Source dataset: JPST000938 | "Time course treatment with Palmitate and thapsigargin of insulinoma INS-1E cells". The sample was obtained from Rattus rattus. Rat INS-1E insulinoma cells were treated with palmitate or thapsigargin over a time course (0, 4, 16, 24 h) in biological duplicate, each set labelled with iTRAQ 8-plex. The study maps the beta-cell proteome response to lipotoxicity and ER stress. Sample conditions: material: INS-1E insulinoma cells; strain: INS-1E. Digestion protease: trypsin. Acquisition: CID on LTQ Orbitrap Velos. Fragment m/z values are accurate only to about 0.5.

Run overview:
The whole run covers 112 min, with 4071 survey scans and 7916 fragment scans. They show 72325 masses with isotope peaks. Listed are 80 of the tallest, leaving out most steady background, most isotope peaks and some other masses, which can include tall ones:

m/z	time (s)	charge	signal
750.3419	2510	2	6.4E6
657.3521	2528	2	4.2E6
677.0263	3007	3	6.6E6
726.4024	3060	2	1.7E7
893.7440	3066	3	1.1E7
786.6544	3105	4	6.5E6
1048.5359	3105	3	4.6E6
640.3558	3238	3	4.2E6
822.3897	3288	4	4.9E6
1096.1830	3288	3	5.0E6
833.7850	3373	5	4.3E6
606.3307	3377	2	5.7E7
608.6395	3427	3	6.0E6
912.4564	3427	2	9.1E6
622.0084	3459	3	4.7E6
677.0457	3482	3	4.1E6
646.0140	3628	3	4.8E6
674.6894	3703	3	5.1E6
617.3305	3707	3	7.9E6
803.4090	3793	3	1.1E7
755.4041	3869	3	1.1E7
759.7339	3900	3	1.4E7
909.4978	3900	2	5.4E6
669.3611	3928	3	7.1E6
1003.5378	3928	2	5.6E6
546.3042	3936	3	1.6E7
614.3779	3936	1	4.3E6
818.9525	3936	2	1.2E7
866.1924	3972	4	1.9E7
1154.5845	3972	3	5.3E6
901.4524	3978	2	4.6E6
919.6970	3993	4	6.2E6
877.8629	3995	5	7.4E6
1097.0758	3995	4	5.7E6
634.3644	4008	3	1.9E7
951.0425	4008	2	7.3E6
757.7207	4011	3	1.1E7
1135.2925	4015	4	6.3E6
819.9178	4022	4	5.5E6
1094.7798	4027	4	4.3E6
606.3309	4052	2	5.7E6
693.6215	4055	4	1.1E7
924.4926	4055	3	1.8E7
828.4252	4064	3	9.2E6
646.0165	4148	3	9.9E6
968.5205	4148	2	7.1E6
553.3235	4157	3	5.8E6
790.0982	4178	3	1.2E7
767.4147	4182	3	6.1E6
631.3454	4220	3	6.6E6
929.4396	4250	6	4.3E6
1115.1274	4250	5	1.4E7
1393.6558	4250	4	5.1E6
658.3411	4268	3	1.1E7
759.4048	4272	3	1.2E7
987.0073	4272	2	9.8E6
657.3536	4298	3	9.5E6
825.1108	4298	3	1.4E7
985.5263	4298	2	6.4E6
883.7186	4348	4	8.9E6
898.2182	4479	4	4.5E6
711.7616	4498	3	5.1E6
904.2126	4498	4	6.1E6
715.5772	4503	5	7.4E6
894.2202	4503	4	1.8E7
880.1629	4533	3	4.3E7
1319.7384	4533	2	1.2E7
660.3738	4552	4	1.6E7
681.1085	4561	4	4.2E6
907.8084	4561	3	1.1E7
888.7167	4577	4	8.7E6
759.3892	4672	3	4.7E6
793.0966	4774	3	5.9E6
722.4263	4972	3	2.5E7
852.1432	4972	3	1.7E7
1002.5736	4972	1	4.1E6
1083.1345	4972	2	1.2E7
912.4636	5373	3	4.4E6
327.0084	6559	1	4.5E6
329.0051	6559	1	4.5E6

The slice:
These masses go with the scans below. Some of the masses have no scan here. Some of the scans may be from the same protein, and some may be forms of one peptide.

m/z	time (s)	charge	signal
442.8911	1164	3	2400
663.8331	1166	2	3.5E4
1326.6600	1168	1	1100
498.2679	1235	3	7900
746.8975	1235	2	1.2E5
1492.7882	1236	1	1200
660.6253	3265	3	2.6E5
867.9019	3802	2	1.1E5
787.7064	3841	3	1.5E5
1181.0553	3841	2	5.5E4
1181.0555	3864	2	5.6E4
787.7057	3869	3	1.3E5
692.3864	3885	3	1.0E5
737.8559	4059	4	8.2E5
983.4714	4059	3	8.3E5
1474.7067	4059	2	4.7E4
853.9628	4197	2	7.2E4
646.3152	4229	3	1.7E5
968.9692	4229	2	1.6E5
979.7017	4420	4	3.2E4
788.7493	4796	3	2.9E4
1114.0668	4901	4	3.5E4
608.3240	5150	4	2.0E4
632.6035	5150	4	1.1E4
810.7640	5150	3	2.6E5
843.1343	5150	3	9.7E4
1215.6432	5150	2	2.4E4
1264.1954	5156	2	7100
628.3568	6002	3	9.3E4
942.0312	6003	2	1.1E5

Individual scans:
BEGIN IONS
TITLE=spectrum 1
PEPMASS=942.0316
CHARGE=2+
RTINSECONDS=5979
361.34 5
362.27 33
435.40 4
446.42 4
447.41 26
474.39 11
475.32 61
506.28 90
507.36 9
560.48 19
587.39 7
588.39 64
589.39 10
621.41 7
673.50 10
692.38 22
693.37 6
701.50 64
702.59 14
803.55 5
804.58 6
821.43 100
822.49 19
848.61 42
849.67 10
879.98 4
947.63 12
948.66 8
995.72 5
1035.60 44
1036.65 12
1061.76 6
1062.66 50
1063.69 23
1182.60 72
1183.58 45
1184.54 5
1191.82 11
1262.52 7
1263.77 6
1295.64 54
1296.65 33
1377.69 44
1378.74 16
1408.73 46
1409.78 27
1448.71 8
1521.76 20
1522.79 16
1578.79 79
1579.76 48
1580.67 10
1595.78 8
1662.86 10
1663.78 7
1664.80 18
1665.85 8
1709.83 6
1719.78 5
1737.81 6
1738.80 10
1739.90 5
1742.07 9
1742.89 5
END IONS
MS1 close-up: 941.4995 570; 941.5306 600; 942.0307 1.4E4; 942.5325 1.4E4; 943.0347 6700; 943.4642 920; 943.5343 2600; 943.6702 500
Labelled peaks:
* 362.27 = b(1)
* 435.40 = y(3)
* 447.41 = a(2)
* 475.32 = b(2)
* 506.28 = y(4)
* 507.36 = y(4) M+1
* 560.48 = a(3)
* 588.39 = b(3)
* 589.39 = b(3) M+1
* 621.41 = y(5)
* 673.50 = a(4)
* 692.38 = y(6)
* 693.37 = y(6) M+1
* 701.50 = b(4)
* 702.59 = b(4) M+1
* 803.55 = y(7)-H2O
* 821.43 = y(7)
* 822.49 = y(7) M+1
* 848.61 = b(5)
* 849.67 = b(5) M+1
* 947.63 = b(6)
* 948.66 = b(6) M+1
* 1035.60 = y(9)
* 1036.65 = y(9) M+1
* 1062.66 = b(7)
* 1063.69 = b(7) M+1
* 1182.60 = y(10)
* 1183.58 = y(10) M+1
* 1191.82 = b(8)
* 1295.64 = y(11)
* 1296.65 = y(11) M+1
* 1377.69 = b(10)
* 1378.74 = b(10) M+1
* 1408.73 = y(12)
* 1409.78 = y(12) M+1
* 1448.71 = b(11)
* 1521.76 = y(13)
* 1522.79 = y(13) M+1
* 1595.78 = b(12)
Sequence: [iTRAQ8plex]-GLLLFVDEADAFLR
Match confidence: 0.99
Other contenders: -
Protein: ATPase family AAA domain-containing protein 3A (Atad3a, Q3KRE0, Rattus norvegicus)

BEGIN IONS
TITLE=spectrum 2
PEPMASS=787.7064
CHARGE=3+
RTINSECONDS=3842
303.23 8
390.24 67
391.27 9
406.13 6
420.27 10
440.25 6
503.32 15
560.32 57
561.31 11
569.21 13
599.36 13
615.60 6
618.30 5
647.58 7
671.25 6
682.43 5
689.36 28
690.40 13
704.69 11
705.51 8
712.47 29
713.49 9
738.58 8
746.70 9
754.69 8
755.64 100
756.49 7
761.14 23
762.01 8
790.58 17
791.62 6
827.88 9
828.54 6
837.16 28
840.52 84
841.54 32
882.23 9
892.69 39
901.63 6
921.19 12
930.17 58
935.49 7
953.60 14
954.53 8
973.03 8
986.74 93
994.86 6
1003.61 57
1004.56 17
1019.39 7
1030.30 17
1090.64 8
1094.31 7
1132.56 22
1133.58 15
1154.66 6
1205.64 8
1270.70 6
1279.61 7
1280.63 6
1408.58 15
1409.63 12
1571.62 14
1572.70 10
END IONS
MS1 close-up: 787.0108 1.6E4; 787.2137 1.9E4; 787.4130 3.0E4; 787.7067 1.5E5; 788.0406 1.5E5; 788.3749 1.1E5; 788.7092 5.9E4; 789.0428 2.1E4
Labelled peaks:
* 303.23 = y(2)
* 390.24 = y(3)
* 391.27 = y(3) M+1
* 503.32 = y(4)
* 560.32 = y(5)
* 561.31 = y(5) M+1
* 599.36 = b(5)
* 615.60 = y(10)^2
* 689.36 = y(6)
* 690.40 = y(6) M+1
* 704.69 = b(11)^2
* 712.47 = b(6)
* 713.49 = b(6) M+1
* 761.14 = y(12)^2
* 790.58 = y(7)
* 791.62 = y(7) M+1
* 827.88 = b(13)-H2O^2
* 837.16 = b(13)^2
* 840.52 = b(7)
* 841.54 = b(7) M+1
* 882.23 = y(14)^2
* 892.69 = b(14)-H2O^2
* 901.63 = b(14)^2
* 921.19 = b(15)-H2O^2
* 930.17 = b(15)^2
* 935.49 = y(8)-H2O
* 953.60 = y(8)
* 954.53 = y(8) M+1
* 986.74 = b(16)^2
* 1003.61 = y(16)^2 or b(8)
* 1030.30 = b(17)^2
* 1094.31 = b(18)^2
* 1132.56 = b(9)
* 1133.58 = b(9) M+1
* 1279.61 = b(10)
* 1280.63 = b(10) M+1
* 1408.58 = b(11)
* 1409.63 = b(11) M+1
* 1571.62 = b(12)
* 1572.70 = b(12) M+1
Sequence: [Acetyl]-AEISRIQYEM[Oxidation]EYTEGISQR
Match confidence: 0.99
Other contenders: -
Protein: Mitochondrial fission factor (Mff, Q4KM98, Rattus norvegicus)

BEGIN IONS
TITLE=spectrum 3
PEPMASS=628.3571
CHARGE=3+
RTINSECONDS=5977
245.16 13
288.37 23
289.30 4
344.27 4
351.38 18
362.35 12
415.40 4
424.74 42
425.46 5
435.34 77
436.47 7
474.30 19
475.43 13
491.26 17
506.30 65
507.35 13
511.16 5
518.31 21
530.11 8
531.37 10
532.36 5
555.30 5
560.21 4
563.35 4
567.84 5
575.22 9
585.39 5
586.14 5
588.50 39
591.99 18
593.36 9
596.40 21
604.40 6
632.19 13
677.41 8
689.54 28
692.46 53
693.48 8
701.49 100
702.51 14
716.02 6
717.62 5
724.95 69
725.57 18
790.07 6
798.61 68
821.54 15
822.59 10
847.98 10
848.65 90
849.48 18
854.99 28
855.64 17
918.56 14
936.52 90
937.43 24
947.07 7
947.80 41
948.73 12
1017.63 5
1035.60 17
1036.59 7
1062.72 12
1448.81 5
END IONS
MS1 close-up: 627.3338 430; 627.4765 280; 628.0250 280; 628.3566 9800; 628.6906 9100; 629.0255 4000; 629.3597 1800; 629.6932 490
Same neutral mass as scan 1, in a different charge state and at about the same time. Recurring here: that scan's b(6), b(7), b(11), y(3), y(4), y(6), y(7) and y(9).
Labelled peaks:
* 288.37 = y(2)
* 351.38 = b(4)^2
* 362.35 = b(1)
* 435.34 = y(3)
* 436.47 = y(3) M+1
* 506.30 = y(4)
* 507.35 = y(4) M+1
* 518.31 = y(9)^2
* 588.50 = b(3)
* 591.99 = y(10)^2
* 596.40 = b(8)^2
* 604.40 = y(5)-NH3
* 632.19 = b(9)^2
* 689.54 = b(10)^2
* 692.46 = y(6)
* 693.48 = y(6) M+1
* 701.49 = b(4)
* 702.51 = b(4) M+1
* 716.02 = b(11)-H2O^2
* 724.95 = b(11)^2
* 798.61 = b(12)^2
* 821.54 = y(7)
* 822.59 = y(7) M+1
* 848.65 = b(5)
* 849.48 = b(5) M+1
* 854.99 = b(13)^2
* 918.56 = y(8)-H2O
* 936.52 = y(8)
* 937.43 = y(8) M+1
* 947.80 = b(6)
* 948.73 = b(6) M+1
* 1017.63 = y(9)-H2O
* 1035.60 = y(9)
* 1036.59 = y(9) M+1
* 1062.72 = b(7)
* 1448.81 = b(11)
Sequence: [iTRAQ8plex]-GLLLFVDEADAFLR
Match confidence: 0.99
Other contenders: -
Protein: ATPase family AAA domain-containing protein 3A (Atad3a, Q3KRE0, Rattus norvegicus)

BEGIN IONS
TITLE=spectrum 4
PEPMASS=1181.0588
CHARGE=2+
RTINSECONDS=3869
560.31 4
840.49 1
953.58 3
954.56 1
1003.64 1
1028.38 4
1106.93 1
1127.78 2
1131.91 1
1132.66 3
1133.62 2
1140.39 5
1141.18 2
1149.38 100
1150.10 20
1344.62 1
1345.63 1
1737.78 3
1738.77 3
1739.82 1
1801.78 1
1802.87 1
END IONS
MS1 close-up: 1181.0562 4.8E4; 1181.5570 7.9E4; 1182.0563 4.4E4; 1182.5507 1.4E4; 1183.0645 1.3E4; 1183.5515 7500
The same neutral mass as scan 2, in a different charge state and at about the same time. Shared peaks include scan 2's b(7), b(9), y(5) and y(8).
Labelled peaks:
* 560.31 = y(5)
* 840.49 = b(7)
* 953.58 = y(8)
* 954.56 = y(8) M+1
* 1003.64 = b(8)
* 1132.66 = b(9)
* 1133.62 = b(9) M+1
* 1801.78 = b(14)
* 1802.87 = b(14) M+1
Sequence: [Acetyl]-AEISRIQYEM[Oxidation]EYTEGISQR
Match confidence: 0.90
Other contenders: -
Protein: Mitochondrial fission factor (Mff, Q4KM98, Rattus norvegicus)

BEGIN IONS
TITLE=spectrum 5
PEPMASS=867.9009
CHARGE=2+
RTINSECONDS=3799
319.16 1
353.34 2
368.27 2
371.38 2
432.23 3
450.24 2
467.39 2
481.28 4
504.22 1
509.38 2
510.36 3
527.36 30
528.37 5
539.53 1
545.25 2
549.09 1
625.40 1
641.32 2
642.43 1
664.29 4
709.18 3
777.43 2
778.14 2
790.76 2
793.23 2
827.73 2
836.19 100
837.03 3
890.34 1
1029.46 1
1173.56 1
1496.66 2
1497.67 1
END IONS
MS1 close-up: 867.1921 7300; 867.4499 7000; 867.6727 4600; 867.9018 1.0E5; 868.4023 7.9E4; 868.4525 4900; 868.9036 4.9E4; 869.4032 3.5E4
Labelled peaks:
* 319.16 = b(2)
* 371.38 = y(6)^2
* 432.23 = b(3)
* 509.38 = y(4)-H2O
* 510.36 = y(4)-NH3
* 527.36 = y(4)
* 528.37 = y(4) M+1
* 545.25 = b(4)
* 709.18 = y(11)^2
Sequence: [Acetyl]-M[Oxidation]ELLC[Carbamidomethyl]C[Carbamidomethyl]EVDPVRR
Match confidence: 0.99
Other contenders: -
Protein: G1/S-specific cyclin-D2 (Ccnd2, Q04827, Rattus norvegicus)

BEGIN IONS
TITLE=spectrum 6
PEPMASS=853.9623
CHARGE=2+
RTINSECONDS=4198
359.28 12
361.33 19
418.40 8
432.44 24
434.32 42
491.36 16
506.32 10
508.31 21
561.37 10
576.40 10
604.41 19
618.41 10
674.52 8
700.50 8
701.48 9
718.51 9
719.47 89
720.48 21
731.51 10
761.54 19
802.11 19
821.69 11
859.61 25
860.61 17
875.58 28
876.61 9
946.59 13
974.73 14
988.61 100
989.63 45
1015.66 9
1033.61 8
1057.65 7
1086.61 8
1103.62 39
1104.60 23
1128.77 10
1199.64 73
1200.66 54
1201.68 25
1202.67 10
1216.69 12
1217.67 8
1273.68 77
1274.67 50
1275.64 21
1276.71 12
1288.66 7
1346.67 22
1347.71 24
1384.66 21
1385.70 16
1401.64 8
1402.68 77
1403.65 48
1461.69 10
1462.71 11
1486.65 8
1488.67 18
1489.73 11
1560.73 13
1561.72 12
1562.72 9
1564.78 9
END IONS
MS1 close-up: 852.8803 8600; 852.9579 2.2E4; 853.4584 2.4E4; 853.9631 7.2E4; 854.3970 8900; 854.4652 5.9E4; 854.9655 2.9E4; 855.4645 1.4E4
Labelled peaks:
* 432.44 = y(4)
* 434.32 = b(1)
* 491.36 = b(2)
* 561.37 = y(5)
* 576.40 = a(3)
* 604.41 = b(3)
* 674.52 = y(6)
* 701.48 = b(4)-H2O
* 719.47 = b(4)
* 720.48 = b(4) M+1
* 761.54 = y(7)
* 875.58 = y(8)
* 876.61 = y(8) M+1
* 946.59 = b(6)
* 988.61 = y(9)
* 989.63 = y(9) M+1
* 1015.66 = b(7)-H2O
* 1033.61 = b(7)
* 1086.61 = y(10)-NH3
* 1103.62 = y(10)
* 1104.60 = y(10) M+1
* 1128.77 = b(8)-H2O
* 1199.64 = y(11)-NH3
* 1200.66 = y(11)-NH3 M+1
* 1216.69 = y(11)
* 1217.67 = y(11) M+1
* 1273.68 = y(12)
* 1274.67 = y(12) M+1
Sequence: [iTRAQ8plex]-EGLDINSLESLGR
Match confidence: 0.99
Other contenders: -
Protein: Calsyntenin-2 (Clstn2, Q8VDA1, Rattus norvegicus)

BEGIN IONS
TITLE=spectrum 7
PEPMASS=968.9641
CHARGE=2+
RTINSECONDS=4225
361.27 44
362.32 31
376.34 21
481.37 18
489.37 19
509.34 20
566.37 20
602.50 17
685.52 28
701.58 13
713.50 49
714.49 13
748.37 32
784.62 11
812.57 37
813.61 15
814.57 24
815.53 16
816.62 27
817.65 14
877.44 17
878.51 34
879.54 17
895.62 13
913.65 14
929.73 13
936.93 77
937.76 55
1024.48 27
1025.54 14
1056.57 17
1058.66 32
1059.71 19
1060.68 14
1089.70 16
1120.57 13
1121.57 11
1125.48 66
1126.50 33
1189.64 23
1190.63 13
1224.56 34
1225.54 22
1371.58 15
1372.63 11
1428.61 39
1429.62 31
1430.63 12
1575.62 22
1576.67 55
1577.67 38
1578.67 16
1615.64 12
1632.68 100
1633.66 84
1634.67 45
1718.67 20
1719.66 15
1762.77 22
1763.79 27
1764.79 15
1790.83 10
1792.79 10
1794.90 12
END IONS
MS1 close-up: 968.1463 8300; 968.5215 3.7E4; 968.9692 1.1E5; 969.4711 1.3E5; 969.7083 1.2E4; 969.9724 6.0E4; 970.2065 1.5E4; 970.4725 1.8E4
Labelled peaks:
* 361.27 = y(3)
* 481.37 = a(2)
* 509.34 = b(2)
* 566.37 = b(3)
* 685.52 = a(4)
* 713.50 = b(4)
* 714.49 = b(4) M+1
* 748.37 = y(7)
* 812.57 = b(5)
* 813.61 = b(5) M+1
* 877.44 = y(8)
* 895.62 = b(6)-H2O
* 913.65 = b(6)
* 1024.48 = y(9)
* 1025.54 = y(9) M+1
* 1125.48 = y(10)
* 1126.50 = y(10) M+1
* 1189.64 = b(8)
* 1190.63 = b(8) M+1
* 1224.56 = y(11)
* 1225.54 = y(11) M+1
* 1371.58 = y(12)
* 1372.63 = y(12) M+1
* 1428.61 = y(13)
* 1429.62 = y(13) M+1
* 1575.62 = y(14)
* 1576.67 = b(12)
* 1577.67 = b(12) M+1
* 1762.77 = b(14)
* 1763.79 = b(14) M+1
Sequence: [iTRAQ8plex]-GFGFVTFENSADADR
Match confidence: 0.90
Other contenders: -
Protein: RNA binding protein fox-1 homolog 2 (Rbfox2, A1A5R1, Rattus norvegicus)

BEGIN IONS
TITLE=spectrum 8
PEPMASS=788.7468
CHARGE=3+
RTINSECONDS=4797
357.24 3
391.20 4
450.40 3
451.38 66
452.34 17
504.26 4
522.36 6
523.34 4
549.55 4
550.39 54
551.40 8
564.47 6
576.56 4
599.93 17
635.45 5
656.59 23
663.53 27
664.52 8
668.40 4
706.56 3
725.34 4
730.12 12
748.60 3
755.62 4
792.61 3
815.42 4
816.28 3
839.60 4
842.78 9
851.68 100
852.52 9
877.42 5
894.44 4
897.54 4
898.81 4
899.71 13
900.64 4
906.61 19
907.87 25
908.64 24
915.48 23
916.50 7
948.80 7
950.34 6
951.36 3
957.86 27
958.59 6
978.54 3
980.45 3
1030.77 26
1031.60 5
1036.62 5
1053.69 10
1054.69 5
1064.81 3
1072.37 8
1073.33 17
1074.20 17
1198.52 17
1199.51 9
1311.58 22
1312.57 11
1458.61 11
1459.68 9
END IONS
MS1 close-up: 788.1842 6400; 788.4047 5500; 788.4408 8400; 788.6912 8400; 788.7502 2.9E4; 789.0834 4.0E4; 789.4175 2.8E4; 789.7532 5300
Labelled peaks:
* 451.38 = y(1)
* 550.39 = y(2)
* 551.40 = y(2) M+1
* 564.47 = b(7)^2
* 599.93 = b(8)^2
* 656.59 = b(9)^2
* 663.53 = y(3)
* 664.52 = y(3) M+1
* 668.40 = b(3)
* 730.12 = b(10)^2
* 792.61 = y(4)
* 851.68 = b(12)^2
* 906.61 = y(5)
* 907.87 = b(13)^2
* 915.48 = b(5)
* 916.50 = b(5) M+1
* 957.86 = b(14)^2
* 1036.62 = y(6)-NH3
* 1053.69 = y(6)
* 1054.69 = y(6) M+1
* 1198.52 = b(8)
* 1199.51 = b(8) M+1
* 1311.58 = b(9)
* 1312.57 = b(9) M+1
* 1458.61 = b(10)
* 1459.68 = b(10) M+1
Sequence: [iTRAQ8plex]-FTDSC[Carbamidomethyl]PDALFNELVK[iTRAQ8plex]
Match confidence: 0.99
Other contenders: -
Protein: Syntaxin-binding protein 1 (Stxbp1, P61765, Rattus norvegicus)

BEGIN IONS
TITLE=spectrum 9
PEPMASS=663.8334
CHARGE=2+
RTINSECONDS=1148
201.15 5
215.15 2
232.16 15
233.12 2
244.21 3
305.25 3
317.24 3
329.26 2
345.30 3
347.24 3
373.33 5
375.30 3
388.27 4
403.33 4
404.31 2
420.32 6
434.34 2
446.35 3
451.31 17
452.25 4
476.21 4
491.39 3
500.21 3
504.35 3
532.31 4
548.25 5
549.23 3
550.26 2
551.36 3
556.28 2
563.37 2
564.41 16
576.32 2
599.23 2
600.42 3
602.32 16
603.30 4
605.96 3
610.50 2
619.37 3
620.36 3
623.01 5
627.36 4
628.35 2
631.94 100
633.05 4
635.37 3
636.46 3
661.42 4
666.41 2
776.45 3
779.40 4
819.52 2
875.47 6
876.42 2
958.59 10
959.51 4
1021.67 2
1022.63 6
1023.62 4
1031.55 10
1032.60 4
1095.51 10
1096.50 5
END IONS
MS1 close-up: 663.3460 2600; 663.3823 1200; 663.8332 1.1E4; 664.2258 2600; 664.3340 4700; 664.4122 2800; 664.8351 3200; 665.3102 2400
Labelled peaks:
* 215.15 = y(2)-NH3
* 232.16 = y(2)
* 347.24 = y(3)
* 548.25 = y(6)
* 551.36 = b(2)
* 661.42 = y(7)
* 666.41 = b(3)
* 776.45 = y(8)
* 779.40 = b(4)
* 875.47 = y(9)
* 876.42 = y(9) M+1
* 1095.51 = b(8)
* 1096.50 = b(8) M+1
Sequence: [iTRAQ8plex]-M[Oxidation]VDLGSGDGR
Match confidence: 0.90
Other contenders: -
Protein: Adenine nucleotide translocase lysine methyltransferase (Antkmt, A6HD52, Rattus norvegicus)

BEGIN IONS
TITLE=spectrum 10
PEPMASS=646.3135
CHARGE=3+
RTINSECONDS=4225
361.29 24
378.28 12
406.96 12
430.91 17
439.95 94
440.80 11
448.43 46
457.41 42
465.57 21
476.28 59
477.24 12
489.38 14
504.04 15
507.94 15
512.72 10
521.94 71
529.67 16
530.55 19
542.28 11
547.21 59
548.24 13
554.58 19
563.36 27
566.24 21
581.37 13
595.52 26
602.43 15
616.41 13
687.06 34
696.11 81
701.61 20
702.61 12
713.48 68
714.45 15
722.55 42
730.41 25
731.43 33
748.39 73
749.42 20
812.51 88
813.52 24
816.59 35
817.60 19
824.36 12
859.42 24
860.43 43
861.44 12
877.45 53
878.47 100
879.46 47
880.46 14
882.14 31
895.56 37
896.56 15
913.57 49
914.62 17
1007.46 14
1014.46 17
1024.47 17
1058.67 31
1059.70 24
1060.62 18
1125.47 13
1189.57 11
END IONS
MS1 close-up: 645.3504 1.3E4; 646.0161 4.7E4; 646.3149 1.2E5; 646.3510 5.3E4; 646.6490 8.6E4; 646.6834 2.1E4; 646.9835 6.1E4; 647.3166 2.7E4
Same neutral mass as scan 7, in a different charge state and at about the same time. Shared peaks include scan 7's b(4), b(5), b(6), y(3), y(7), y(8), y(9) and y(10).
Labelled peaks:
* 361.29 = y(3)
* 476.28 = y(4)
* 477.24 = y(4) M+1
* 512.72 = y(9)^2
* 521.94 = b(7)-H2O^2
* 547.21 = y(5)
* 548.24 = y(5) M+1
* 563.36 = y(10)^2
* 566.24 = b(3)
* 595.52 = b(8)^2
* 696.11 = b(10)^2
* 713.48 = b(4)
* 714.45 = b(4) M+1
* 722.55 = b(11)-H2O^2
* 730.41 = y(7)-H2O
* 731.43 = b(11)^2
* 748.39 = y(7)
* 749.42 = y(7) M+1
* 812.51 = b(5)
* 813.52 = b(5) M+1
* 859.42 = y(8)-H2O
* 877.45 = y(8)
* 882.14 = b(14)^2
* 895.56 = b(6)-H2O
* 896.56 = b(6)-H2O M+1
* 913.57 = b(6)
* 914.62 = b(6) M+1
* 1007.46 = y(9)-NH3
* 1024.47 = y(9)
* 1125.47 = y(10)
Sequence: [iTRAQ8plex]-GFGFVTFENSADADR
Match confidence: 0.99
Other contenders: -
Protein: RNA binding protein fox-1 homolog 2 (Rbfox2, A1A5R1, Rattus norvegicus)

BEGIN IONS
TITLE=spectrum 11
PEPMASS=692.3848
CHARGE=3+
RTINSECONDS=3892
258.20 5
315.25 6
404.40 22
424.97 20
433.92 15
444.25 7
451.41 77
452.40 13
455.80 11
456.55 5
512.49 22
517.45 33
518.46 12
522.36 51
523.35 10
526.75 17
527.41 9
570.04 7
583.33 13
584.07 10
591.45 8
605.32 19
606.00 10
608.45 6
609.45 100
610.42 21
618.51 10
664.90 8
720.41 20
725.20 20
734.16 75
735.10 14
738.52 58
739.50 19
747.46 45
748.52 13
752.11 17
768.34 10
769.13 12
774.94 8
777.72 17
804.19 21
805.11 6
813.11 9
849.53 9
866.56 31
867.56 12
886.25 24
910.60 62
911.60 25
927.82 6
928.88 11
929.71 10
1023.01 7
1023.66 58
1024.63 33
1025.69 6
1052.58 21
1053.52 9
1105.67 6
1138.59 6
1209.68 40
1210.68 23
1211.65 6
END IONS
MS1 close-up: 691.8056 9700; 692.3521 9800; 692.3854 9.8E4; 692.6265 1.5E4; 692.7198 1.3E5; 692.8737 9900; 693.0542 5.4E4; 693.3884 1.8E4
Labelled peaks:
* 404.40 = b(1)
* 433.92 = y(5)^2
* 451.41 = y(1)
* 452.40 = y(1) M+1
* 512.49 = b(6)^2
* 517.45 = b(2)
* 518.46 = b(2) M+1
* 522.36 = y(2)
* 523.35 = y(2) M+1
* 526.75 = y(7)^2
* 570.04 = b(7)^2
* 583.33 = y(8)^2
* 591.45 = y(3)-H2O
* 605.32 = b(8)^2
* 609.45 = y(3)
* 610.42 = y(3) M+1
* 618.51 = b(3)
* 664.90 = y(9)^2
* 720.41 = y(10)-H2O^2 or y(4)-H2O
* 734.16 = b(10)^2
* 738.52 = y(4)
* 739.50 = y(4) M+1
* 747.46 = b(4)
* 748.52 = b(4) M+1
* 777.72 = b(11)^2
* 804.19 = b(12)-H2O^2
* 813.11 = b(12)^2
* 849.53 = y(5)-NH3
* 866.56 = y(5)
* 867.56 = y(5) M+1
* 910.60 = b(5)
* 911.60 = b(5) M+1
* 1023.66 = b(6)
* 1024.63 = b(6) M+1
* 1052.58 = y(7)
* 1053.52 = y(7) M+1
* 1138.59 = b(7)
* 1209.68 = b(8)
* 1210.68 = b(8) M+1
Sequence: [iTRAQ8plex]-VITEYLN[Deamidated]AQESAK[iTRAQ8plex]
Match confidence: 0.99
Other contenders: -
Protein: Staphylococcal nuclease domain-containing protein 1 (Snd1, Q66X93, Rattus norvegicus)

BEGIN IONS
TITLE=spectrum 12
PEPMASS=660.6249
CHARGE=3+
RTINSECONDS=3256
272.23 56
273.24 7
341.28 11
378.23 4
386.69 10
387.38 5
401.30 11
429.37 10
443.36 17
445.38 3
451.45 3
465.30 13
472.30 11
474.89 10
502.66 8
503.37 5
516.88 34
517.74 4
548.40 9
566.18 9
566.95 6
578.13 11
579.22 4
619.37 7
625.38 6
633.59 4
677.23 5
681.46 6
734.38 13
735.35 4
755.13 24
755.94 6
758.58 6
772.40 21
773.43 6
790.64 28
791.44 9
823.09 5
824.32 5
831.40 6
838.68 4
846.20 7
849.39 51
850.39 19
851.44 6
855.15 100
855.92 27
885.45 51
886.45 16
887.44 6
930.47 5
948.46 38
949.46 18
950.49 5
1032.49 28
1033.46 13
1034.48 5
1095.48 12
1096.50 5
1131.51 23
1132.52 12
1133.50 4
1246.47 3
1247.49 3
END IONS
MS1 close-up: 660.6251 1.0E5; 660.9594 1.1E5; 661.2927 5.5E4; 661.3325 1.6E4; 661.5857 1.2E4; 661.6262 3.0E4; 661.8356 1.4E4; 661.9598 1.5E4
Labelled peaks:
* 272.23 = y(2)
* 386.69 = b(3)^2
* 401.30 = y(3)
* 443.36 = b(4)^2
* 465.30 = b(1)
* 472.30 = y(4)
* 474.89 = y(8)^2
* 516.88 = b(5)^2
* 548.40 = y(9)^2
* 566.18 = b(6)^2
* 619.37 = y(5)
* 625.38 = b(2)
* 681.46 = b(8)^2
* 734.38 = y(6)
* 735.35 = y(6) M+1
* 755.13 = b(9)^2
* 758.58 = y(12)^2
* 772.40 = b(3)
* 773.43 = b(3) M+1
* 790.64 = b(10)^2
* 831.40 = y(7)-H2O
* 849.39 = y(7)
* 850.39 = y(7) M+1
* 855.15 = b(11)^2
* 885.45 = b(4)
* 886.45 = b(4) M+1
* 930.47 = y(8)-H2O
* 948.46 = y(8)
* 949.46 = y(8) M+1
* 1032.49 = b(5)
* 1033.46 = b(5) M+1
* 1095.48 = y(9)
* 1096.50 = y(9) M+1
* 1131.51 = b(6)
* 1132.52 = b(6) M+1
* 1246.47 = b(7)
* 1247.49 = b(7) M+1
Sequence: [iTRAQ8plex]-C[Carbamidomethyl]C[Carbamidomethyl]M[Oxidation]LFVDDM[Oxidation]AEPR
Match confidence: 0.99
Other contenders: -
Protein: Cell cycle and apoptosis regulator 2 (Ccar2, F1LM55, Rattus norvegicus)

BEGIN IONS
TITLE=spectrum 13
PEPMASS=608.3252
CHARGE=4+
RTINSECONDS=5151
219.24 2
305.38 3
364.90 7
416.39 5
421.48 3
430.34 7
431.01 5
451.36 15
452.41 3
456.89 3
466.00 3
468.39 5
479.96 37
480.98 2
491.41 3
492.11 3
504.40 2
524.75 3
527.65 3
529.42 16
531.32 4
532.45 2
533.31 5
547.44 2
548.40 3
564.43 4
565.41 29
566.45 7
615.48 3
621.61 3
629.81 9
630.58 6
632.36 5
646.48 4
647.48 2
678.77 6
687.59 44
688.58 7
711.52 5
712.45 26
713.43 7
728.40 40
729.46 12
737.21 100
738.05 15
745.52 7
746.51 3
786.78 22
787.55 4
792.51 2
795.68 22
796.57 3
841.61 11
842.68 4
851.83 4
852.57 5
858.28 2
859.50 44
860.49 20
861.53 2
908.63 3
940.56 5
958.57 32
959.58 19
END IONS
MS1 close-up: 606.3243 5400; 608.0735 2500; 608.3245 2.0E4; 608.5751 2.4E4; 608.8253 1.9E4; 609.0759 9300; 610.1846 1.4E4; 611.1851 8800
Labelled peaks:
* 451.36 = y(1)
* 452.41 = y(1) M+1
* 468.39 = b(1)
* 479.96 = b(5)^2
* 529.42 = b(6)^2
* 547.44 = y(2)-H2O
* 548.40 = y(2)-NH3
* 565.41 = y(2)
* 566.45 = y(2) M+1
* 629.81 = y(8)^2
* 687.59 = y(9)^2
* 711.52 = y(3)-NH3
* 712.45 = b(3)
* 713.43 = b(3) M+1
* 728.40 = y(3)
* 729.46 = y(3) M+1
* 737.21 = y(10)^2
* 786.78 = y(11)^2 or b(11)-H2O^2
* 795.68 = b(11)^2
* 841.61 = y(4)
* 842.68 = y(4) M+1
* 859.50 = b(4)
* 860.49 = b(4) M+1
* 958.57 = b(5)
* 959.58 = b(5) M+1
Sequence: [iTRAQ8plex]-YEDFVVDGFNVLYNK[iTRAQ8plex]
Match confidence: 0.99
Other contenders: -
Protein: Pyridoxal-dependent decarboxylase domain-containing protein 1 (Pdxdc1, A0A1W2Q6L1, Rattus norvegicus)

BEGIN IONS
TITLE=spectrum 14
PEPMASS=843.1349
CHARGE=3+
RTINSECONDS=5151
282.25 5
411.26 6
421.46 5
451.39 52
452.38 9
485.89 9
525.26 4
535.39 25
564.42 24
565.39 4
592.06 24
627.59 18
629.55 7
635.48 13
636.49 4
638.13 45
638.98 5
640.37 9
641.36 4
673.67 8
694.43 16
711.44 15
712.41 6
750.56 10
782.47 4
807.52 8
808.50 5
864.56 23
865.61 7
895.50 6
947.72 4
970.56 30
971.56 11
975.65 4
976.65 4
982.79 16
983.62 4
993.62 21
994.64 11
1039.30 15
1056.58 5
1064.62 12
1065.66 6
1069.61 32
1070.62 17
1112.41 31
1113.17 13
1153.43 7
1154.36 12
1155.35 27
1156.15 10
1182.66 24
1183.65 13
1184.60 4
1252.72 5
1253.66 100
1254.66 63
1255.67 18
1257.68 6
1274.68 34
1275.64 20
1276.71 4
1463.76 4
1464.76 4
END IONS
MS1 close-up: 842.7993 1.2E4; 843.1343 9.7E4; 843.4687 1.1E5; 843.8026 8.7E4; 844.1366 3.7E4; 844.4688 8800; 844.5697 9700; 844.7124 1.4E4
Labelled peaks:
* 451.39 = y(1)
* 452.38 = y(1) M+1
* 485.89 = b(5)^2
* 535.39 = b(6)^2
* 564.42 = y(2)
* 565.39 = y(2) M+1
* 592.06 = b(7)^2
* 627.59 = b(8)^2
* 635.48 = y(3)
* 636.49 = y(3) M+1
* 638.13 = y(9)^2
* 673.67 = y(10)^2
* 694.43 = b(3)
* 750.56 = y(4)
* 864.56 = y(5)
* 865.61 = y(5) M+1
* 970.56 = b(5)
* 971.56 = b(5) M+1
* 975.65 = y(6)-H2O
* 976.65 = y(6)-NH3
* 982.79 = b(15)^2
* 993.62 = y(6)
* 994.64 = y(6) M+1
* 1039.30 = b(16)^2 or y(16)-NH3^2
* 1064.62 = y(7)
* 1065.66 = y(7) M+1
* 1069.61 = b(6)
* 1070.62 = b(6) M+1
* 1182.66 = b(7)
* 1183.65 = b(7) M+1
* 1253.66 = b(8)
* 1254.66 = b(8) M+1
* 1274.68 = y(9)
* 1275.64 = y(9) M+1
* 1463.76 = b(10)
* 1464.76 = b(10) M+1
Sequence: [iTRAQ8plex]-EM[Oxidation]IFEVLAPLAENDAIK[iTRAQ8plex]
Match confidence: 0.99
Other contenders: -
Protein: Rap1 GTPase-GDP dissociation stimulator 1 (Rap1gds1, A0A0G2K1D2, Rattus norvegicus)

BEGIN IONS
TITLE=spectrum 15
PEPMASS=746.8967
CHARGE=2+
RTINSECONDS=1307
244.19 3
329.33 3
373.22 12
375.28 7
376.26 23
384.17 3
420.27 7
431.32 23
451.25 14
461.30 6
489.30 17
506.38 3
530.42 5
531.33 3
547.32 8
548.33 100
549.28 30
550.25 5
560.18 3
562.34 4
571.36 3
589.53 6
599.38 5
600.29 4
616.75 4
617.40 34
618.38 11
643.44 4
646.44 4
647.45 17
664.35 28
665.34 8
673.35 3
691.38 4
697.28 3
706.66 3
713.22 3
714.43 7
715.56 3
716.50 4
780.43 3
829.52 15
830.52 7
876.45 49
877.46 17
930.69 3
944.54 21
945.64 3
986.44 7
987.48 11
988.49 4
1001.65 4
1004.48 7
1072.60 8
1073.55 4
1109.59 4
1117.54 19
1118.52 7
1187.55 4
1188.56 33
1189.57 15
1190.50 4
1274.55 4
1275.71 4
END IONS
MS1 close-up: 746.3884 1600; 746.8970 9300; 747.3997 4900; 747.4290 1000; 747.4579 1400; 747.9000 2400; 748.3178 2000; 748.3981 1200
Labelled peaks:
* 244.19 = y(2)-H2O
* 376.26 = b(1)
* 461.30 = a(2)
* 489.30 = b(2)
* 549.28 = y(5)
* 550.25 = y(5) M+1
* 589.53 = a(3)
* 599.38 = b(3)-H2O
* 617.40 = b(3)
* 618.38 = b(3) M+1
* 664.35 = y(6)
* 665.34 = y(6) M+1
* 714.43 = b(4)
* 715.56 = b(4) M+1
* 829.52 = b(5)
* 830.52 = b(5) M+1
* 876.45 = y(8)
* 877.46 = y(8) M+1
* 944.54 = b(6)
* 945.64 = b(6) M+1
* 986.44 = y(9)-H2O
* 987.48 = y(9)-NH3
* 988.49 = y(9)-NH3 M+1
* 1004.48 = y(9)
* 1117.54 = y(10)
* 1118.52 = y(10) M+1
Sequence: [iTRAQ8plex]-ALQPDDSTVSR
Match confidence: 0.99
Other contenders: -
Protein: HEAT repeat-containing protein 6 (Heatr6, A1EC95, Rattus norvegicus)

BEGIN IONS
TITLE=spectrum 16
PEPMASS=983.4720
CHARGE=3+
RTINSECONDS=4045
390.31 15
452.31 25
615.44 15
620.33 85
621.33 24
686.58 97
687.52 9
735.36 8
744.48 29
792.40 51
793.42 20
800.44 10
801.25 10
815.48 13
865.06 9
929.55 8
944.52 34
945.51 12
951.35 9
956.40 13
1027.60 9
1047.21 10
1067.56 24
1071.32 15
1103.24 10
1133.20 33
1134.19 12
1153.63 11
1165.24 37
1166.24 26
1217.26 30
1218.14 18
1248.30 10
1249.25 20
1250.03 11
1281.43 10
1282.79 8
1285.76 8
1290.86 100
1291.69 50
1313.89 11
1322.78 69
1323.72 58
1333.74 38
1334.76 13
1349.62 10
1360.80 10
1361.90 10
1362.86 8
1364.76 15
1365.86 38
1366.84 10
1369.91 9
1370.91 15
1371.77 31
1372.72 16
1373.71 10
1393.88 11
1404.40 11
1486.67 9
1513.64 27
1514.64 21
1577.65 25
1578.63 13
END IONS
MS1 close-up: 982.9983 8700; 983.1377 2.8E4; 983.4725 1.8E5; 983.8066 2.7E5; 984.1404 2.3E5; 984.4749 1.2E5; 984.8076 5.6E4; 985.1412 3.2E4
Labelled peaks:
* 390.31 = y(3)
* 452.31 = b(1)
* 615.44 = b(2)
* 620.33 = y(5)
* 621.33 = y(5) M+1
* 686.58 = y(9)^2
* 735.36 = y(6)
* 792.40 = y(7)
* 793.42 = y(7) M+1
* 800.44 = y(11)^2
* 815.48 = b(4)
* 865.06 = y(12)^2
* 929.55 = y(13)^2
* 944.52 = b(5)
* 945.51 = b(5) M+1
* 1067.56 = y(15)^2
* 1103.24 = y(16)^2
* 1165.24 = b(14)^2
* 1249.25 = y(18)^2
* 1349.62 = b(8)
* 1371.77 = y(9)
* 1372.72 = y(9) M+1
* 1486.67 = y(10)
* 1577.65 = b(10)
* 1578.63 = b(10) M+1
Sequence: [iTRAQ8plex]-FYEAEM[Oxidation]EELDFK[iTRAQ8plex]GDTEQSR
Match confidence: 0.99
Other contenders: -
Protein: Serpin B6 (Serpinb6a, A0ABK0LM84, Rattus norvegicus)

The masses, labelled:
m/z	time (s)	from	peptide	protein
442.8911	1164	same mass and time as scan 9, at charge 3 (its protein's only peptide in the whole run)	[iTRAQ8plex]-M[Oxidation]VDLGSGDGR	Antkmt (rests on one peptide)
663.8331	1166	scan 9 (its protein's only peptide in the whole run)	[iTRAQ8plex]-M[Oxidation]VDLGSGDGR	Antkmt (rests on one peptide)
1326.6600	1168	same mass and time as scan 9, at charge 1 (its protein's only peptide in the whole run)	[iTRAQ8plex]-M[Oxidation]VDLGSGDGR	Antkmt (rests on one peptide)
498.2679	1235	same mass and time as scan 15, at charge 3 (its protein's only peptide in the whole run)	[iTRAQ8plex]-ALQPDDSTVSR	Heatr6 (rests on one peptide)
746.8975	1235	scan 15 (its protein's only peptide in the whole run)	[iTRAQ8plex]-ALQPDDSTVSR	Heatr6 (rests on one peptide)
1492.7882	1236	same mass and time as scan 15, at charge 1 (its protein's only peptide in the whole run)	[iTRAQ8plex]-ALQPDDSTVSR	Heatr6 (rests on one peptide)
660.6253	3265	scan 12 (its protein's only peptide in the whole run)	[iTRAQ8plex]-C[Carbamidomethyl]C[Carbamidomethyl]M[Oxidation]LFVDDM[Oxidation]AEPR	Ccar2 (rests on one peptide)
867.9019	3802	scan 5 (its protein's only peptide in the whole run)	[Acetyl]-M[Oxidation]ELLC[Carbamidomethyl]C[Carbamidomethyl]EVDPVRR	Ccnd2 (rests on one peptide)
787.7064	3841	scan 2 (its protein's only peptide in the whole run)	[Acetyl]-AEISRIQYEM[Oxidation]EYTEGISQR	Mff (rests on one peptide)
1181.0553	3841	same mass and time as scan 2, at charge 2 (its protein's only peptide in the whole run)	[Acetyl]-AEISRIQYEM[Oxidation]EYTEGISQR	Mff (rests on one peptide)
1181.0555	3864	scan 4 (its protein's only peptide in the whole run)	[Acetyl]-AEISRIQYEM[Oxidation]EYTEGISQR	Mff (rests on one peptide)
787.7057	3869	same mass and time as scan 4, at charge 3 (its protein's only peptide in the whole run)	[Acetyl]-AEISRIQYEM[Oxidation]EYTEGISQR	Mff (rests on one peptide)
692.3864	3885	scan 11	[iTRAQ8plex]-VITEYLN[Deamidated]AQESAK[iTRAQ8plex]	Snd1
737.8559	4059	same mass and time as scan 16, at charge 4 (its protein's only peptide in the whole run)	[iTRAQ8plex]-FYEAEM[Oxidation]EELDFK[iTRAQ8plex]GDTEQSR	Serpinb6a (rests on one peptide)
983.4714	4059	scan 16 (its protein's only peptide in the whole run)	[iTRAQ8plex]-FYEAEM[Oxidation]EELDFK[iTRAQ8plex]GDTEQSR	Serpinb6a (rests on one peptide)
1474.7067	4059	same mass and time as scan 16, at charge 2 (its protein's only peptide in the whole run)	[iTRAQ8plex]-FYEAEM[Oxidation]EELDFK[iTRAQ8plex]GDTEQSR	Serpinb6a (rests on one peptide)
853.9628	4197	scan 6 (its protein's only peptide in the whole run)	[iTRAQ8plex]-EGLDINSLESLGR	Clstn2 (rests on one peptide)
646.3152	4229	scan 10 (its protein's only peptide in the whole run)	[iTRAQ8plex]-GFGFVTFENSADADR	Rbfox2 (rests on one peptide)
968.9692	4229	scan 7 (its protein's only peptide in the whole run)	[iTRAQ8plex]-GFGFVTFENSADADR	Rbfox2 (rests on one peptide)
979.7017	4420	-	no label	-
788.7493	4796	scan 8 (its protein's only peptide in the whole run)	[iTRAQ8plex]-FTDSC[Carbamidomethyl]PDALFNELVK[iTRAQ8plex]	Stxbp1 (rests on one peptide)
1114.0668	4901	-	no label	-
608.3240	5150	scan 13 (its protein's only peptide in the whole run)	[iTRAQ8plex]-YEDFVVDGFNVLYNK[iTRAQ8plex]	Pdxdc1 (rests on one peptide)
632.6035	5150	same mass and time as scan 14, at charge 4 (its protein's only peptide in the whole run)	[iTRAQ8plex]-EM[Oxidation]IFEVLAPLAENDAIK[iTRAQ8plex]	Rap1gds1 (rests on one peptide)
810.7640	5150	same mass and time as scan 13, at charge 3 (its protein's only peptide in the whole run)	[iTRAQ8plex]-YEDFVVDGFNVLYNK[iTRAQ8plex]	Pdxdc1 (rests on one peptide)
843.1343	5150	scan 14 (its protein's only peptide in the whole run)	[iTRAQ8plex]-EM[Oxidation]IFEVLAPLAENDAIK[iTRAQ8plex]	Rap1gds1 (rests on one peptide)
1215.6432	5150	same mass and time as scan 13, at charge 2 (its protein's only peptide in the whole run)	[iTRAQ8plex]-YEDFVVDGFNVLYNK[iTRAQ8plex]	Pdxdc1 (rests on one peptide)
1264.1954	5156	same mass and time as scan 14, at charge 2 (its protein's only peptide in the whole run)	[iTRAQ8plex]-EM[Oxidation]IFEVLAPLAENDAIK[iTRAQ8plex]	Rap1gds1 (rests on one peptide)
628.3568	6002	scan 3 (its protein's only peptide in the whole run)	[iTRAQ8plex]-GLLLFVDEADAFLR	Atad3a (rests on one peptide)
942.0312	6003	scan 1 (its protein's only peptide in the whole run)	[iTRAQ8plex]-GLLLFVDEADAFLR	Atad3a (rests on one peptide)